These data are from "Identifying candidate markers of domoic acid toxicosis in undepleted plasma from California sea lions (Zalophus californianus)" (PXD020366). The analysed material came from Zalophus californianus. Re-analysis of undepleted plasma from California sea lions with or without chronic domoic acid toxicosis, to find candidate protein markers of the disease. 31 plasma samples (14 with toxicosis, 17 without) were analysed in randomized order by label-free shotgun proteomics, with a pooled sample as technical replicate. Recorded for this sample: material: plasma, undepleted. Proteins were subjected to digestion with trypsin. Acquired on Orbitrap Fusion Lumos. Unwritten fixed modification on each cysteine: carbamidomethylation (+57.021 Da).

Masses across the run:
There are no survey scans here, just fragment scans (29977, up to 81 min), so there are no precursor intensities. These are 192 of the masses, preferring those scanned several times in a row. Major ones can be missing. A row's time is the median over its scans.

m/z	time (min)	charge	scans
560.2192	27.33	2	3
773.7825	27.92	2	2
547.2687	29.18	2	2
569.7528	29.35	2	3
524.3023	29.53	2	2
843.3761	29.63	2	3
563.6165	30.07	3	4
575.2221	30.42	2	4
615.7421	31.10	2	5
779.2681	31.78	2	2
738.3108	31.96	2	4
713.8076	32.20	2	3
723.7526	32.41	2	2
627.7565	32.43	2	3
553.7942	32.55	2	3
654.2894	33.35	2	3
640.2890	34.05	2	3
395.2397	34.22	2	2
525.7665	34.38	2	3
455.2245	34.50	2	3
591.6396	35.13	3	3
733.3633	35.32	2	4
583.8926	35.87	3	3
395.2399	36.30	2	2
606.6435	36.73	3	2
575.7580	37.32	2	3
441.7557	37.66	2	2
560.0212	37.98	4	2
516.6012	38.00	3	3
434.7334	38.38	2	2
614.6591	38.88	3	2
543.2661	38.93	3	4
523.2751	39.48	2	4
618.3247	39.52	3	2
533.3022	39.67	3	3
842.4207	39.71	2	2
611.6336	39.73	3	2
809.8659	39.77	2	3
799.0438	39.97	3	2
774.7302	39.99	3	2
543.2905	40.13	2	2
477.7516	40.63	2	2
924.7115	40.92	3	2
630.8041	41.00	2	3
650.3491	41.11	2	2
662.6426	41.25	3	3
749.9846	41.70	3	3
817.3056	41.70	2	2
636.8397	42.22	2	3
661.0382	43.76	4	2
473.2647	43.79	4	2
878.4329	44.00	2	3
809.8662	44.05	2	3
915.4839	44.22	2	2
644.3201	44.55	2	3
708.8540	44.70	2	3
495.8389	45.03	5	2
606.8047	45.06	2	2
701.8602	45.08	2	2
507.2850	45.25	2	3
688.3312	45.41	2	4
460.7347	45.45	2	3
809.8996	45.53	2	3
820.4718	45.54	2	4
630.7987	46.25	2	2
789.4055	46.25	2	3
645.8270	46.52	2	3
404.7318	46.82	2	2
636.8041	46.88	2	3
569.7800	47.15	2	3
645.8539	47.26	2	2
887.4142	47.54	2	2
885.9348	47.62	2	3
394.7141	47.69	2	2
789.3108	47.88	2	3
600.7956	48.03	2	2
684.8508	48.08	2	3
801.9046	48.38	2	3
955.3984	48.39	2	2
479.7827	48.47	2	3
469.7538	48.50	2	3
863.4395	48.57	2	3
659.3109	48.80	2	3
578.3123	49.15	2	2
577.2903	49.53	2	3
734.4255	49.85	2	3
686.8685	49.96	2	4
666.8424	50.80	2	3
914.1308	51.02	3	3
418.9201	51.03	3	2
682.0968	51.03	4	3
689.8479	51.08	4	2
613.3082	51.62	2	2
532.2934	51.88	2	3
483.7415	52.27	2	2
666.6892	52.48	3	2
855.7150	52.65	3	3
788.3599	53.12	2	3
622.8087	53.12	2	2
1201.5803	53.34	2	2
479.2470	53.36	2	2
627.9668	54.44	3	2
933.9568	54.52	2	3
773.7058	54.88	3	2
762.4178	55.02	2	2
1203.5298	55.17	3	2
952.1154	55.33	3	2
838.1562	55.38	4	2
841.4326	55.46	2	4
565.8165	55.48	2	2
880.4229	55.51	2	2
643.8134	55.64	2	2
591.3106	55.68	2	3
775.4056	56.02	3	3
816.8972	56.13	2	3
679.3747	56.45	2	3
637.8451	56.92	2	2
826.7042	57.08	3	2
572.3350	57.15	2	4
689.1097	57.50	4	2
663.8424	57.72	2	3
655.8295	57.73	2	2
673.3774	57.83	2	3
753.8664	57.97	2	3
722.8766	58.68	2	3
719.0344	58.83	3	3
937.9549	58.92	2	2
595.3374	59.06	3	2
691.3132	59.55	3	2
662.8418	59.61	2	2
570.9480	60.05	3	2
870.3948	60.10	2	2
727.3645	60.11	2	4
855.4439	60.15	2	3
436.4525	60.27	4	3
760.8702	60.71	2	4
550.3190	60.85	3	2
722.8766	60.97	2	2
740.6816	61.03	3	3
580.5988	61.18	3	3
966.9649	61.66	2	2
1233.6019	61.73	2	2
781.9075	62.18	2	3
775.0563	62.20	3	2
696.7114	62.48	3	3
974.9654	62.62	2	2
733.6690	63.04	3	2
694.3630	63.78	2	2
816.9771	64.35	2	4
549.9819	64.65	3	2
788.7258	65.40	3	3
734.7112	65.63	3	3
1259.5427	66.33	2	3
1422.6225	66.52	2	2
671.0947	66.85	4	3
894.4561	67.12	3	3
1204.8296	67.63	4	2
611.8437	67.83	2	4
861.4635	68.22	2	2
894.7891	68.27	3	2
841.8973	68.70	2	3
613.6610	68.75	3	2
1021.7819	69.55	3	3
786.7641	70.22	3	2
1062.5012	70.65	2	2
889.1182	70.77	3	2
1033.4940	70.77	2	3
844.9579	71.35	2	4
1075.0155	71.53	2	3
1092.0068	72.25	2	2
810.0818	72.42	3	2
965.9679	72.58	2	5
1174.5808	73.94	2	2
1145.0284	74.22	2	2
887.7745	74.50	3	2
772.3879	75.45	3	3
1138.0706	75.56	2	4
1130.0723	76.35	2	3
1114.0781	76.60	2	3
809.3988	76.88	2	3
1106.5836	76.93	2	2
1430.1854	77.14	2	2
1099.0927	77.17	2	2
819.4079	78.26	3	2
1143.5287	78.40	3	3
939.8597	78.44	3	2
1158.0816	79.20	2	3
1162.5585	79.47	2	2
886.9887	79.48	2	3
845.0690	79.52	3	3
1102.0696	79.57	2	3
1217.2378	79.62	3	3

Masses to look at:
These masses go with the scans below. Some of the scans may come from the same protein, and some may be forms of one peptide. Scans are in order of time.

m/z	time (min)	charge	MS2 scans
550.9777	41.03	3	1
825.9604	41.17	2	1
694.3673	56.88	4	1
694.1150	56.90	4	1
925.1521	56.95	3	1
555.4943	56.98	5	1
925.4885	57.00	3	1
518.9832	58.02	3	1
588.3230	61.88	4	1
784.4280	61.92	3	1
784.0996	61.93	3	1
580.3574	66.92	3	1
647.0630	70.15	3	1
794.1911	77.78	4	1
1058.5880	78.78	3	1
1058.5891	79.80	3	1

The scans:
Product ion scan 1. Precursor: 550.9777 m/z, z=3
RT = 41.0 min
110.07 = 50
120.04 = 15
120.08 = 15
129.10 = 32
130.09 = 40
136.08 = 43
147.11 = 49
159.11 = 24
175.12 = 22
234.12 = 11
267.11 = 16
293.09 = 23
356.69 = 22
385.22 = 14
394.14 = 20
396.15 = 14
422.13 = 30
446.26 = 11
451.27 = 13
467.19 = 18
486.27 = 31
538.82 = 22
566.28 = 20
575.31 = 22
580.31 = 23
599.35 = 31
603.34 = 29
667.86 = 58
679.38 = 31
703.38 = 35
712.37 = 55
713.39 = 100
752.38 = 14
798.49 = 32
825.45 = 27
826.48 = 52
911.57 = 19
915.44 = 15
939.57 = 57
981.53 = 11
Peptide: RVETLNLLHEEAVK, probability 0.99
Identified fragments:
  147.11 y1
  159.11 y3^2
  446.26 y4
  575.31 y5
  712.37 y6
  356.69 y6^2
  825.45 y7
  385.22 b3
  486.27 b4
  599.35 b5
  713.39 b6
  826.48 b7
  939.57 b8
  538.82 b9^2
  603.34 b10^2
  667.86 b11^2
  703.38 b12^2
  129.10 y1-18
  130.09 y1-17
  120.08 b2-17^2
  798.49 a7
  911.57 a8
  267.11 internal-HE
  396.15 internal-HEE
  467.19 internal-HEEA
  110.07 immonium H

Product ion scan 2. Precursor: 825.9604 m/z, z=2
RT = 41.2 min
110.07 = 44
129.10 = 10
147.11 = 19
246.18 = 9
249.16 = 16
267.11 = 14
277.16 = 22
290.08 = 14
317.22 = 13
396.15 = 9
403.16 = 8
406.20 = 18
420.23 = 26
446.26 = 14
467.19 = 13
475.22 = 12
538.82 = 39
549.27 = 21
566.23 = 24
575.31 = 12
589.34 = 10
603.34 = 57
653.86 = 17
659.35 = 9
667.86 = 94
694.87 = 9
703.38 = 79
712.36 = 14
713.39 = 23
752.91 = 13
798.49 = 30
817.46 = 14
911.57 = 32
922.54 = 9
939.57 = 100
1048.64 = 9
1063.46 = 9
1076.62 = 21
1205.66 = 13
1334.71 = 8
Same neutral mass as scan 1, at another charge and at about the same time. Recurring here: scan 1's b9^2, b10^2, b11^2, b12^2, y1, y4, y5 and y6.
Peptide: RVETLNLLHEEAVK, probability 0.99
Identified fragments:
  147.11 y1
  246.18 y2
  317.22 y3
  446.26 y4
  575.31 y5
  712.36 y6
  713.39 b6
  939.57 b8
  1076.62 b9
  538.82 b9^2
  1205.66 b10
  603.34 b10^2
  1334.71 b11
  667.86 b11^2
  703.38 b12^2
  752.91 b13^2
  129.10 y1-18
  922.54 b8-17
  659.35 b11-17^2
  694.87 b12-17^2
  911.57 a8
  817.46 precursor-17^2
  267.11 internal-HE
  396.15 internal-HEE
  467.19 internal-HEEA
  110.07 immonium H

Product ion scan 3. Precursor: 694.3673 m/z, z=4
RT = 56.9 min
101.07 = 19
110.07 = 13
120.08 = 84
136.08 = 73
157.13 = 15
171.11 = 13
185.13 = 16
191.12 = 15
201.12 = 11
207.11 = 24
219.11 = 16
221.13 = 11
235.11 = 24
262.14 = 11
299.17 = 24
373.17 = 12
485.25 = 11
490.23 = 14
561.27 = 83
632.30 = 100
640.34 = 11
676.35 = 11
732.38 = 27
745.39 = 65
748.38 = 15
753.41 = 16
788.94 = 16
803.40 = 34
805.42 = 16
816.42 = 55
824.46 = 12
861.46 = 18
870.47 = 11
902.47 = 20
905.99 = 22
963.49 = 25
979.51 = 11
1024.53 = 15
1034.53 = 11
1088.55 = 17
Peptide: EGAHGKHVYTKALLAYAFALAGNQDK at M+1, probability 0.90
Identified fragments:
  262.14 y2
  561.27 y5
  632.30 y6
  745.39 y7
  963.49 y9
  1034.53 y10
  816.42 b8
  640.34 b12^2
  753.41 b14^2
  788.94 b15^2
  870.47 b16^2
  905.99 b17^2
  979.51 b18^2
  373.17 y3-17
  861.46 b16-18^2
  157.13 internal-AL-28
  185.13 internal-AL
  191.12 internal-AF-28
  207.11 internal-AY-28
  219.11 internal-AF
  235.11 internal-AY
  101.07 immonium Q
  110.07 immonium H
  120.08 immonium F
  136.08 immonium Y

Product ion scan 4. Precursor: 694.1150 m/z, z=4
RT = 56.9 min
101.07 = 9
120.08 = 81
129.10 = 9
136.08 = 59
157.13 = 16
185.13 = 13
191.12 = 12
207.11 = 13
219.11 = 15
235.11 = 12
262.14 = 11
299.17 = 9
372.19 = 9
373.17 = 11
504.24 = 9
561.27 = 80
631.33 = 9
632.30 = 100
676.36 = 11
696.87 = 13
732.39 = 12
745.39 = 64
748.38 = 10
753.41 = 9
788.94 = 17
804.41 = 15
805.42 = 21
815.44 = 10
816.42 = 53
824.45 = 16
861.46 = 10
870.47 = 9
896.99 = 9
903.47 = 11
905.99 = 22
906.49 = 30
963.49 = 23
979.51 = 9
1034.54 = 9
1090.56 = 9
Peptide: EGAHGKHVYTKALLAYAFALAGNQDK, probability 0.90
Identified fragments:
  262.14 y2
  504.24 y4
  561.27 y5
  632.30 y6
  745.39 y7
  963.49 y9
  1034.54 y10
  816.42 b8
  696.87 b13^2
  753.41 b14^2
  788.94 b15^2
  870.47 b16^2
  905.99 b17^2
  979.51 b18^2
  129.10 y1-18
  372.19 y3-18
  373.17 y3-17
  631.33 b12-18^2
  861.46 b16-18^2
  896.99 b17-18^2
  157.13 internal-AL-28
  185.13 internal-AL
  191.12 internal-AF-28
  207.11 internal-AY-28
  219.11 internal-AF
  235.11 internal-AY
  101.07 immonium Q
  120.08 immonium F
  136.08 immonium Y
  906.49 b17^2 M+1

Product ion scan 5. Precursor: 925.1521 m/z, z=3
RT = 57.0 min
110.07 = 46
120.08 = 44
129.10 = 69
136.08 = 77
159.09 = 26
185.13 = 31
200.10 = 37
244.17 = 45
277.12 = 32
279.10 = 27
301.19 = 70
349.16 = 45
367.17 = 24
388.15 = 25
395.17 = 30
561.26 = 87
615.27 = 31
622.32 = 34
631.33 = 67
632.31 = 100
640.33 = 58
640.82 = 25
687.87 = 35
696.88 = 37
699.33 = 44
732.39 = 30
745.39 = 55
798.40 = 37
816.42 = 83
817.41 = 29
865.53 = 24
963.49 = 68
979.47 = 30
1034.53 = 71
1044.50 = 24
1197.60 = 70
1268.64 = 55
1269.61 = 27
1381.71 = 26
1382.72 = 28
The same neutral mass as scan 4, at another charge and at about the same time. The peaks in common include scan 4's b8, b13^2, y5, y6, y7, y9 and y10.
Peptide: EGAHGKHVYTKALLAYAFALAGNQDK, probability 0.90
Identified fragments:
  561.26 y5
  632.31 y6
  745.39 y7
  963.49 y9
  1034.53 y10
  1197.60 y11
  1268.64 y12
  1381.71 y13
  395.17 b4
  816.42 b8
  979.47 b9
  640.33 b12^2
  696.88 b13^2
  129.10 y1-18
  615.27 y6-17
  699.33 b7-18
  798.40 b8-18
  631.33 b12-18^2
  687.87 b13-18^2
  367.17 a4
  185.13 internal-AL
  301.19 internal-TKA
  110.07 immonium H
  120.08 immonium F
  136.08 immonium Y

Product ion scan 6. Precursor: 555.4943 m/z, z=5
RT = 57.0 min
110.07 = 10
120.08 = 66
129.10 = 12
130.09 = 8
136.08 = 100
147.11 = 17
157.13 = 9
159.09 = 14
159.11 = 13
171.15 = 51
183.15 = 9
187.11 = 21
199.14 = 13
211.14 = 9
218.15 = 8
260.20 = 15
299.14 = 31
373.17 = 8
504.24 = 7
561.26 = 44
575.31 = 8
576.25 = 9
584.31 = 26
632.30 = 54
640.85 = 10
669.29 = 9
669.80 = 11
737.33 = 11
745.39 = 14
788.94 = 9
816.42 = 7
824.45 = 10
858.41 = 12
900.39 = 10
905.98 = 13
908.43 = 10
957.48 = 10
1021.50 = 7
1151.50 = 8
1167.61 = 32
The same neutral mass as scan 5, at another charge and at about the same time. Recurring here: that scan's y5, y6 and y7.
Peptide: EGAHGKHVYTKALLAYAFALAGNQDK, probability 0.90
Identified fragments:
  147.11 y1
  504.24 y4
  561.26 y5
  632.30 y6
  745.39 y7
  788.94 b15^2
  905.98 b17^2
  129.10 y1-18
  130.09 y1-17
  373.17 y3-17
  110.07 immonium H
  120.08 immonium F
  136.08 immonium Y

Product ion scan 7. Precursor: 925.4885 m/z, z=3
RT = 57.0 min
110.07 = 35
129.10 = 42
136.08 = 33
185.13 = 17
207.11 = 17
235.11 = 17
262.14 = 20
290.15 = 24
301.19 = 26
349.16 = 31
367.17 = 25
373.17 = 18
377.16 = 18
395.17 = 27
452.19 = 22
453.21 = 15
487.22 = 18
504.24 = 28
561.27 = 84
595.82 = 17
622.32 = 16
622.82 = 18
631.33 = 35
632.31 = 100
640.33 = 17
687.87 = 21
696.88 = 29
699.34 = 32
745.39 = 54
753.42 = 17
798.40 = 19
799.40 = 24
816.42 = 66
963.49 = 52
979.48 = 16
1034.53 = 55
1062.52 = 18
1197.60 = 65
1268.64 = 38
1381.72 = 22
Peptide: EGAHGKHVYTKALLAYAFALAGNQDK at M+1, probability 0.99
Identified fragments:
  262.14 y2
  504.24 y4
  561.27 y5
  632.31 y6
  745.39 y7
  963.49 y9
  1034.53 y10
  1197.60 y11
  1268.64 y12
  1381.72 y13
  395.17 b4
  452.19 b5
  816.42 b8
  979.48 b9
  640.33 b12^2
  696.88 b13^2
  753.42 b14^2
  129.10 y1-18
  373.17 y3-17
  487.22 y4-17
  377.16 b4-18
  699.34 b7-18
  798.40 b8-18
  799.40 b8-17
  1062.52 b10-18
  595.82 b11-18^2
  631.33 b12-18^2
  687.87 b13-18^2
  367.17 a4
  185.13 internal-AL
  207.11 internal-AY-28
  235.11 internal-AY
  290.15 internal-AFA
  301.19 internal-TKA
  453.21 internal-AYAF
  110.07 immonium H
  136.08 immonium Y

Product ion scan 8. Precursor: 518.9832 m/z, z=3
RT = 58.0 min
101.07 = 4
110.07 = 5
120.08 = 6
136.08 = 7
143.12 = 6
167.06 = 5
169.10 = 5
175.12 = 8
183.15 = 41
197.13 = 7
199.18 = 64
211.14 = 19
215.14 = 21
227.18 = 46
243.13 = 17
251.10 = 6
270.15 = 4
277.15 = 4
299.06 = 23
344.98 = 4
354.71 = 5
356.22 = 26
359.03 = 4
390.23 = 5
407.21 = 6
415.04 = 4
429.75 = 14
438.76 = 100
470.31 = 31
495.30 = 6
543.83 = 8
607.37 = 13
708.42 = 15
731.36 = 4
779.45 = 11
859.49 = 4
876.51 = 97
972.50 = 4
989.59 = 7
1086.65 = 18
Peptide: LLEIPLPATHPVVR, probability 0.99
Identified fragments:
  175.12 y1
  470.31 y4
  607.37 y5
  708.42 y6
  354.71 y6^2
  779.45 y7
  390.23 y7^2
  876.51 y8
  438.76 y8^2
  989.59 y9
  495.30 y9^2
  1086.65 y10
  543.83 y10^2
  227.18 b2
  356.22 b3
  429.75 y8-18^2
  199.18 a2
  169.10 internal-PA
  183.15 internal-IP-28
  197.13 internal-PV
  211.14 internal-IP
  215.14 internal-LE-28
  243.13 internal-LE
  270.15 internal-PAT
  407.21 internal-PATH
  110.07 immonium H

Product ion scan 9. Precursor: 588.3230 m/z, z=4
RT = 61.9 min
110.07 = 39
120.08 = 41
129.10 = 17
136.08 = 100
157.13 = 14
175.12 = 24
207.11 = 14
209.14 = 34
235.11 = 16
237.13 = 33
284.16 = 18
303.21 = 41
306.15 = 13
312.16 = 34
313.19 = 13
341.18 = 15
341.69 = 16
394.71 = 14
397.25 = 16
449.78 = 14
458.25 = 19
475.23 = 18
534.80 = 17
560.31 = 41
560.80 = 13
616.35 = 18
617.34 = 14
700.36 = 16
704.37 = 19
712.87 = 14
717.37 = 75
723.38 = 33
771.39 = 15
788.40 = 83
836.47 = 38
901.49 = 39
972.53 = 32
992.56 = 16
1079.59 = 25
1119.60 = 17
Peptide: HVYTKALLAYAFALAGNQDKR, probability 0.99
Identified fragments:
  175.12 y1
  303.21 y2
  717.37 y6
  788.40 y7
  394.71 y7^2
  901.49 y8
  972.53 y9
  1119.60 y10
  712.87 y13^2
  237.13 b2
  616.35 b11^2
  341.69 b6-18^2
  209.14 a2
  207.11 internal-AY-28
  235.11 internal-AY
  306.15 internal-AYA
  313.19 internal-ALAG
  110.07 immonium H
  120.08 immonium F
  136.08 immonium Y

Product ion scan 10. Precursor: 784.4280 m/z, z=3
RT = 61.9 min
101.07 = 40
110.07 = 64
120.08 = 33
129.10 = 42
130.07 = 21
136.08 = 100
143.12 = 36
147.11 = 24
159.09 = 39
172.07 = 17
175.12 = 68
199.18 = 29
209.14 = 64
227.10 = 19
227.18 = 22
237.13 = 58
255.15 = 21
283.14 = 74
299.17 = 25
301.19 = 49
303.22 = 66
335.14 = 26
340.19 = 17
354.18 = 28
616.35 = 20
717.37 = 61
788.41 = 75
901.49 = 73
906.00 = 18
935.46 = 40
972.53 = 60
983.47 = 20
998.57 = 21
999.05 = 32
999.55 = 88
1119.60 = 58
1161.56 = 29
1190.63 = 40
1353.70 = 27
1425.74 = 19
Peptide: HVYTKALLAYAFALAGNQDKR at M+1, probability 0.99
Identified fragments:
  175.12 y1
  303.22 y2
  717.37 y6
  788.41 y7
  901.49 y8
  972.53 y9
  1119.60 y10
  1190.63 y11
  1353.70 y12
  237.13 b2
  616.35 b11^2
  209.14 a2
  172.07 internal-GN
  199.18 internal-LL-28
  227.18 internal-LL
  301.19 internal-TKA
  101.07 immonium Q
  110.07 immonium H
  120.08 immonium F
  136.08 immonium Y

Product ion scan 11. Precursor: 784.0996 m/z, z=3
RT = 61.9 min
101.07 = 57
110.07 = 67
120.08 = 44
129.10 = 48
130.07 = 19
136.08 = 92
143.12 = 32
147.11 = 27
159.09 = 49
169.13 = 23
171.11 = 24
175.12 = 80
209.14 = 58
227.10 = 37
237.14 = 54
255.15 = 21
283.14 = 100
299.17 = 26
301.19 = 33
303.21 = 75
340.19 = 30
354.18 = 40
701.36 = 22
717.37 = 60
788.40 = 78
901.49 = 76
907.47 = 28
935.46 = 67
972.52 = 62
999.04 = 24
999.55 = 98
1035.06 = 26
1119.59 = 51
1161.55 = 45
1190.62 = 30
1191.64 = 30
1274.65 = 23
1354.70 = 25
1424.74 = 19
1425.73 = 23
The same neutral mass as scan 9, in a different charge state and at about the same time. Recurring here: that scan's b2, y1, y2, y6, y7, y8, y9 and y10.
Peptide: HVYTKALLAYAFALAGNQDKR, probability 0.90
Identified fragments:
  175.12 y1
  303.21 y2
  717.37 y6
  788.40 y7
  901.49 y8
  972.52 y9
  1119.59 y10
  1190.62 y11
  1424.74 y13
  237.14 b2
  209.14 a2
  301.19 internal-TKA
  101.07 immonium Q
  110.07 immonium H
  120.08 immonium F
  136.08 immonium Y

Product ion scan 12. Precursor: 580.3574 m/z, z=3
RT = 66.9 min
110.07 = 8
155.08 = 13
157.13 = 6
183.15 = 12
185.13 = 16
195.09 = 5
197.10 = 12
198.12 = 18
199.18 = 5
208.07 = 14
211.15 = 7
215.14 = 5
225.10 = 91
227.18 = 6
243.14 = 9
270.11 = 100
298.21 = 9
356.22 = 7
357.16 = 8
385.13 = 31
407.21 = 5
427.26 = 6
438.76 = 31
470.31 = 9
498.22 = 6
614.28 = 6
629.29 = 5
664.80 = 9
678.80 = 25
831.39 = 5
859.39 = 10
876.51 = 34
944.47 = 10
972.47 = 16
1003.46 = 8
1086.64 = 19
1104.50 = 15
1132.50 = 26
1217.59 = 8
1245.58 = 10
Relative to scan 8, the neutral mass is about 184.12 Da heavier. Shared peaks include scan 8's y4, y8, y8^2 and y10.
Peptide: IALLEIPLPATHPVVR, probability 0.80
Identified fragments:
  470.31 y4
  876.51 y8
  438.76 y8^2
  1086.64 y10
  185.13 b2
  298.21 b3
  157.13 a2
  356.22 internal-LLE
  407.21 internal-PATH
  427.26 internal-ALLE
  110.07 immonium H

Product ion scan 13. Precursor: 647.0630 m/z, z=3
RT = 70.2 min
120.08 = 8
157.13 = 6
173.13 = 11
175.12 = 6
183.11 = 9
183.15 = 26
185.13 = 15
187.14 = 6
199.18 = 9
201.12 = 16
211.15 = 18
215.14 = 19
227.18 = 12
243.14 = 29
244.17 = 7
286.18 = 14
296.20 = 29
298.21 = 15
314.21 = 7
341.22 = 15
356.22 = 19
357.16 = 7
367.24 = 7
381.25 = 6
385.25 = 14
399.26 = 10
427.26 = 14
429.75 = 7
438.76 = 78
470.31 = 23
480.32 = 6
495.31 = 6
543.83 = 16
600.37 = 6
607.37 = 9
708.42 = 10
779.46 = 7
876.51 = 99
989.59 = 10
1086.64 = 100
Compared with scan 8, the neutral mass is about 384.24 Da heavier. Shared peaks include that scan's y5, y6, y7, y8, y8^2, y9, y10 and y10^2.
Peptide: VTIALLEIPLPATHPVVR, probability 0.99
Identified fragments:
  175.12 y1
  470.31 y4
  607.37 y5
  708.42 y6
  779.46 y7
  876.51 y8
  438.76 y8^2
  989.59 y9
  1086.64 y10
  543.83 y10^2
  600.37 y11^2
  201.12 b2
  314.21 b3
  385.25 b4
  429.75 y8-18^2
  183.11 b2-18
  296.20 b3-18
  367.24 b4-18
  480.32 b5-18
  173.13 a2
  157.13 internal-IA-28
  183.15 internal-IP-28
  185.13 internal-IA
  187.14 internal-TI-28
  199.18 internal-LL-28
  211.15 internal-IP
  215.14 internal-TI
  227.18 internal-LL
  243.14 internal-LE
  286.18 internal-TIA
  298.21 internal-IAL
  356.22 internal-LLE
  399.26 internal-TIAL
  427.26 internal-ALLE

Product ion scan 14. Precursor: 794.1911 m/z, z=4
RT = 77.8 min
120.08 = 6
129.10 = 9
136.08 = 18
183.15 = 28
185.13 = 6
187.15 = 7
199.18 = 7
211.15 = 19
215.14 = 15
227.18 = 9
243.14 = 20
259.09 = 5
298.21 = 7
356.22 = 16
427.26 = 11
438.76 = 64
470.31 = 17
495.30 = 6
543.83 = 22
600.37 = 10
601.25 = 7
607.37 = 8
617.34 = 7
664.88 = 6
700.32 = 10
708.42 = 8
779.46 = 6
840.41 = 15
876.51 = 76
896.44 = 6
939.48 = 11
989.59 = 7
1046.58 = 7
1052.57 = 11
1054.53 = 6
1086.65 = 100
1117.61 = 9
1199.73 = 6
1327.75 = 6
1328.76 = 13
Against scan 13, the neutral mass is about 1234.57 Da heavier. The peaks in common include scan 13's y6, y7, y8, y8^2, y9, y10, y10^2 and y11^2.
Peptide: GGVEEEVTLSAYVTIALLEIPLPATHPVVR, probability 0.90
Identified fragments:
  470.31 y4
  607.37 y5
  708.42 y6
  779.46 y7
  876.51 y8
  438.76 y8^2
  989.59 y9
  495.30 y9^2
  1086.65 y10
  543.83 y10^2
  1199.73 y11
  600.37 y11^2
  1328.76 y12
  664.88 y12^2
  601.25 b6
  700.32 b7
  896.44 b9-18
  183.15 internal-IP-28
  185.13 internal-IA
  187.15 internal-TL-28
  199.18 internal-LL-28
  211.15 internal-IP
  215.14 internal-TL
  227.18 internal-LL
  243.14 internal-LE
  259.09 internal-EE
  298.21 internal-IAL
  356.22 internal-LLE
  427.26 internal-ALLE
  136.08 immonium Y
Looks chimeric with: VPTANLEDVLPLAEEINTILSK/3 at m/z 793.77, with b8 840.41, b9 939.48, y9 1046.58, b10 1052.57, y10 1117.61, y12 1327.75

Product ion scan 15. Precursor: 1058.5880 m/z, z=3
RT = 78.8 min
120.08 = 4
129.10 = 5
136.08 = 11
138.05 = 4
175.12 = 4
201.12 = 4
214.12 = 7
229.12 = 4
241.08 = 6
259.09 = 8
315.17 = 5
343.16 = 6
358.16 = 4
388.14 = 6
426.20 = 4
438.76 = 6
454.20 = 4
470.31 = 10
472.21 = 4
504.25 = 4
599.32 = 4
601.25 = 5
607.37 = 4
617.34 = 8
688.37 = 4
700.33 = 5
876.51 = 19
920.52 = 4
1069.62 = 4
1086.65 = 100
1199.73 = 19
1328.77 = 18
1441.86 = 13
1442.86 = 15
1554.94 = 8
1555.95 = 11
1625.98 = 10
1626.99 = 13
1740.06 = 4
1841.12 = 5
Same neutral mass as scan 14, at another charge. Shared peaks include scan 14's b7, y4, y5, y8, y8^2, y10, y11 and y12.
Peptide: GGVEEEVTLSAYVTIALLEIPLPATHPVVR, probability 0.99
Identified fragments:
  175.12 y1
  470.31 y4
  607.37 y5
  876.51 y8
  438.76 y8^2
  1086.65 y10
  1199.73 y11
  1328.77 y12
  1441.86 y13
  1554.94 y14
  1625.98 y15
  214.12 b3
  343.16 b4
  472.21 b5
  601.25 b6
  700.33 b7
  1069.62 y10-17
  454.20 b5-18
  315.17 a4
  201.12 internal-VT
  229.12 internal-VE
  241.08 internal-EE-18
  259.09 internal-EE
  358.16 internal-VEE
  388.14 internal-EEE
  136.08 immonium Y
  1442.86 y13 M+1
  1555.95 y14 M+1
  1626.99 y15 M+1

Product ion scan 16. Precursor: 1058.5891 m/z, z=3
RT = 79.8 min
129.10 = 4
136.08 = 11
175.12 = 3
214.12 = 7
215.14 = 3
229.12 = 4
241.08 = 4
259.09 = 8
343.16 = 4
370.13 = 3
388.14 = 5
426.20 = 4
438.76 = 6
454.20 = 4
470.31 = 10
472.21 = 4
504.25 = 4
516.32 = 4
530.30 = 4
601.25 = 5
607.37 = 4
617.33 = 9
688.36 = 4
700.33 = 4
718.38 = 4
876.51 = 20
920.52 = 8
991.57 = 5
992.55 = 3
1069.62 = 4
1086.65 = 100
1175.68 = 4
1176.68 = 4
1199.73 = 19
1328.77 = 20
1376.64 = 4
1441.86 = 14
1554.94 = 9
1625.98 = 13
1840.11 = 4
The same precursor as scan 15. Recurring here: scan 15's y8, y8^2, y10, y11, y12, y13, y14 and y15.
Peptide: GGVEEEVTLSAYVTIALLEIPLPATHPVVR, probability 0.99
Identified fragments:
  175.12 y1
  470.31 y4
  607.37 y5
  876.51 y8
  438.76 y8^2
  1086.65 y10
  1199.73 y11
  1328.77 y12
  1441.86 y13
  1554.94 y14
  1625.98 y15
  1840.11 y17
  214.12 b3
  343.16 b4
  472.21 b5
  601.25 b6
  1069.62 y10-17
  454.20 b5-18
  215.14 internal-TL
  229.12 internal-VE
  241.08 internal-EE-18
  259.09 internal-EE
  370.13 internal-EEE-18
  388.14 internal-EEE
  136.08 immonium Y

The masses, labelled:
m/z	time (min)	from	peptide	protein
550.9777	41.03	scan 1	RVETLNLLHEEAVK	Alpha-2-macroglobulin (A0A6J2D0A8)
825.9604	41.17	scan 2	RVETLNLLHEEAVK	Alpha-2-macroglobulin (A0A6J2D0A8)
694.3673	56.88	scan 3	EGAHGKHVYTKALLAYAFALAGNQDK at M+1	Alpha-2-macroglobulin (A0A6J2D0A8)
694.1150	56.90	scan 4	EGAHGKHVYTKALLAYAFALAGNQDK	Alpha-2-macroglobulin (A0A6J2D0A8)
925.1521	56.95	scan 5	EGAHGKHVYTKALLAYAFALAGNQDK	Alpha-2-macroglobulin (A0A6J2D0A8)
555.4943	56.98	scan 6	EGAHGKHVYTKALLAYAFALAGNQDK	Alpha-2-macroglobulin (A0A6J2D0A8)
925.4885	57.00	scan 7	EGAHGKHVYTKALLAYAFALAGNQDK at M+1	Alpha-2-macroglobulin (A0A6J2D0A8)
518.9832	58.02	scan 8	LLEIPLPATHPVVR	Alpha-2-macroglobulin (A0A6J2D0A8)
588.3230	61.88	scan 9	HVYTKALLAYAFALAGNQDKR	Alpha-2-macroglobulin (A0A6J2D0A8)
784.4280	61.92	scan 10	HVYTKALLAYAFALAGNQDKR at M+1	Alpha-2-macroglobulin (A0A6J2D0A8)
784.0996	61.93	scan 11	HVYTKALLAYAFALAGNQDKR	Alpha-2-macroglobulin (A0A6J2D0A8)
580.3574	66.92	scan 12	IALLEIPLPATHPVVR (uncertain)	Alpha-2-macroglobulin (A0A6J2D0A8), if the peptide is right
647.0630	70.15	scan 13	VTIALLEIPLPATHPVVR	Alpha-2-macroglobulin (A0A6J2D0A8)
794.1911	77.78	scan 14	GGVEEEVTLSAYVTIALLEIPLPATHPVVR	Alpha-2-macroglobulin (A0A6J2D0A8)
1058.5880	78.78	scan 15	GGVEEEVTLSAYVTIALLEIPLPATHPVVR	Alpha-2-macroglobulin (A0A6J2D0A8)
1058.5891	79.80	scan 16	GGVEEEVTLSAYVTIALLEIPLPATHPVVR	Alpha-2-macroglobulin (A0A6J2D0A8)

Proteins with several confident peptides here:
- Scans 1, 2, 3, 4, 5, 6, 7, 8, 9, 10, 11, 13, 14, 15 and 16: 6 peptides of Alpha-2-macroglobulin (LOC113922167, A0A6J2D0A8). These scans cover residues 1094-1123 and 1138-1177 of its 1480 residues. Scan 12 may belong here too.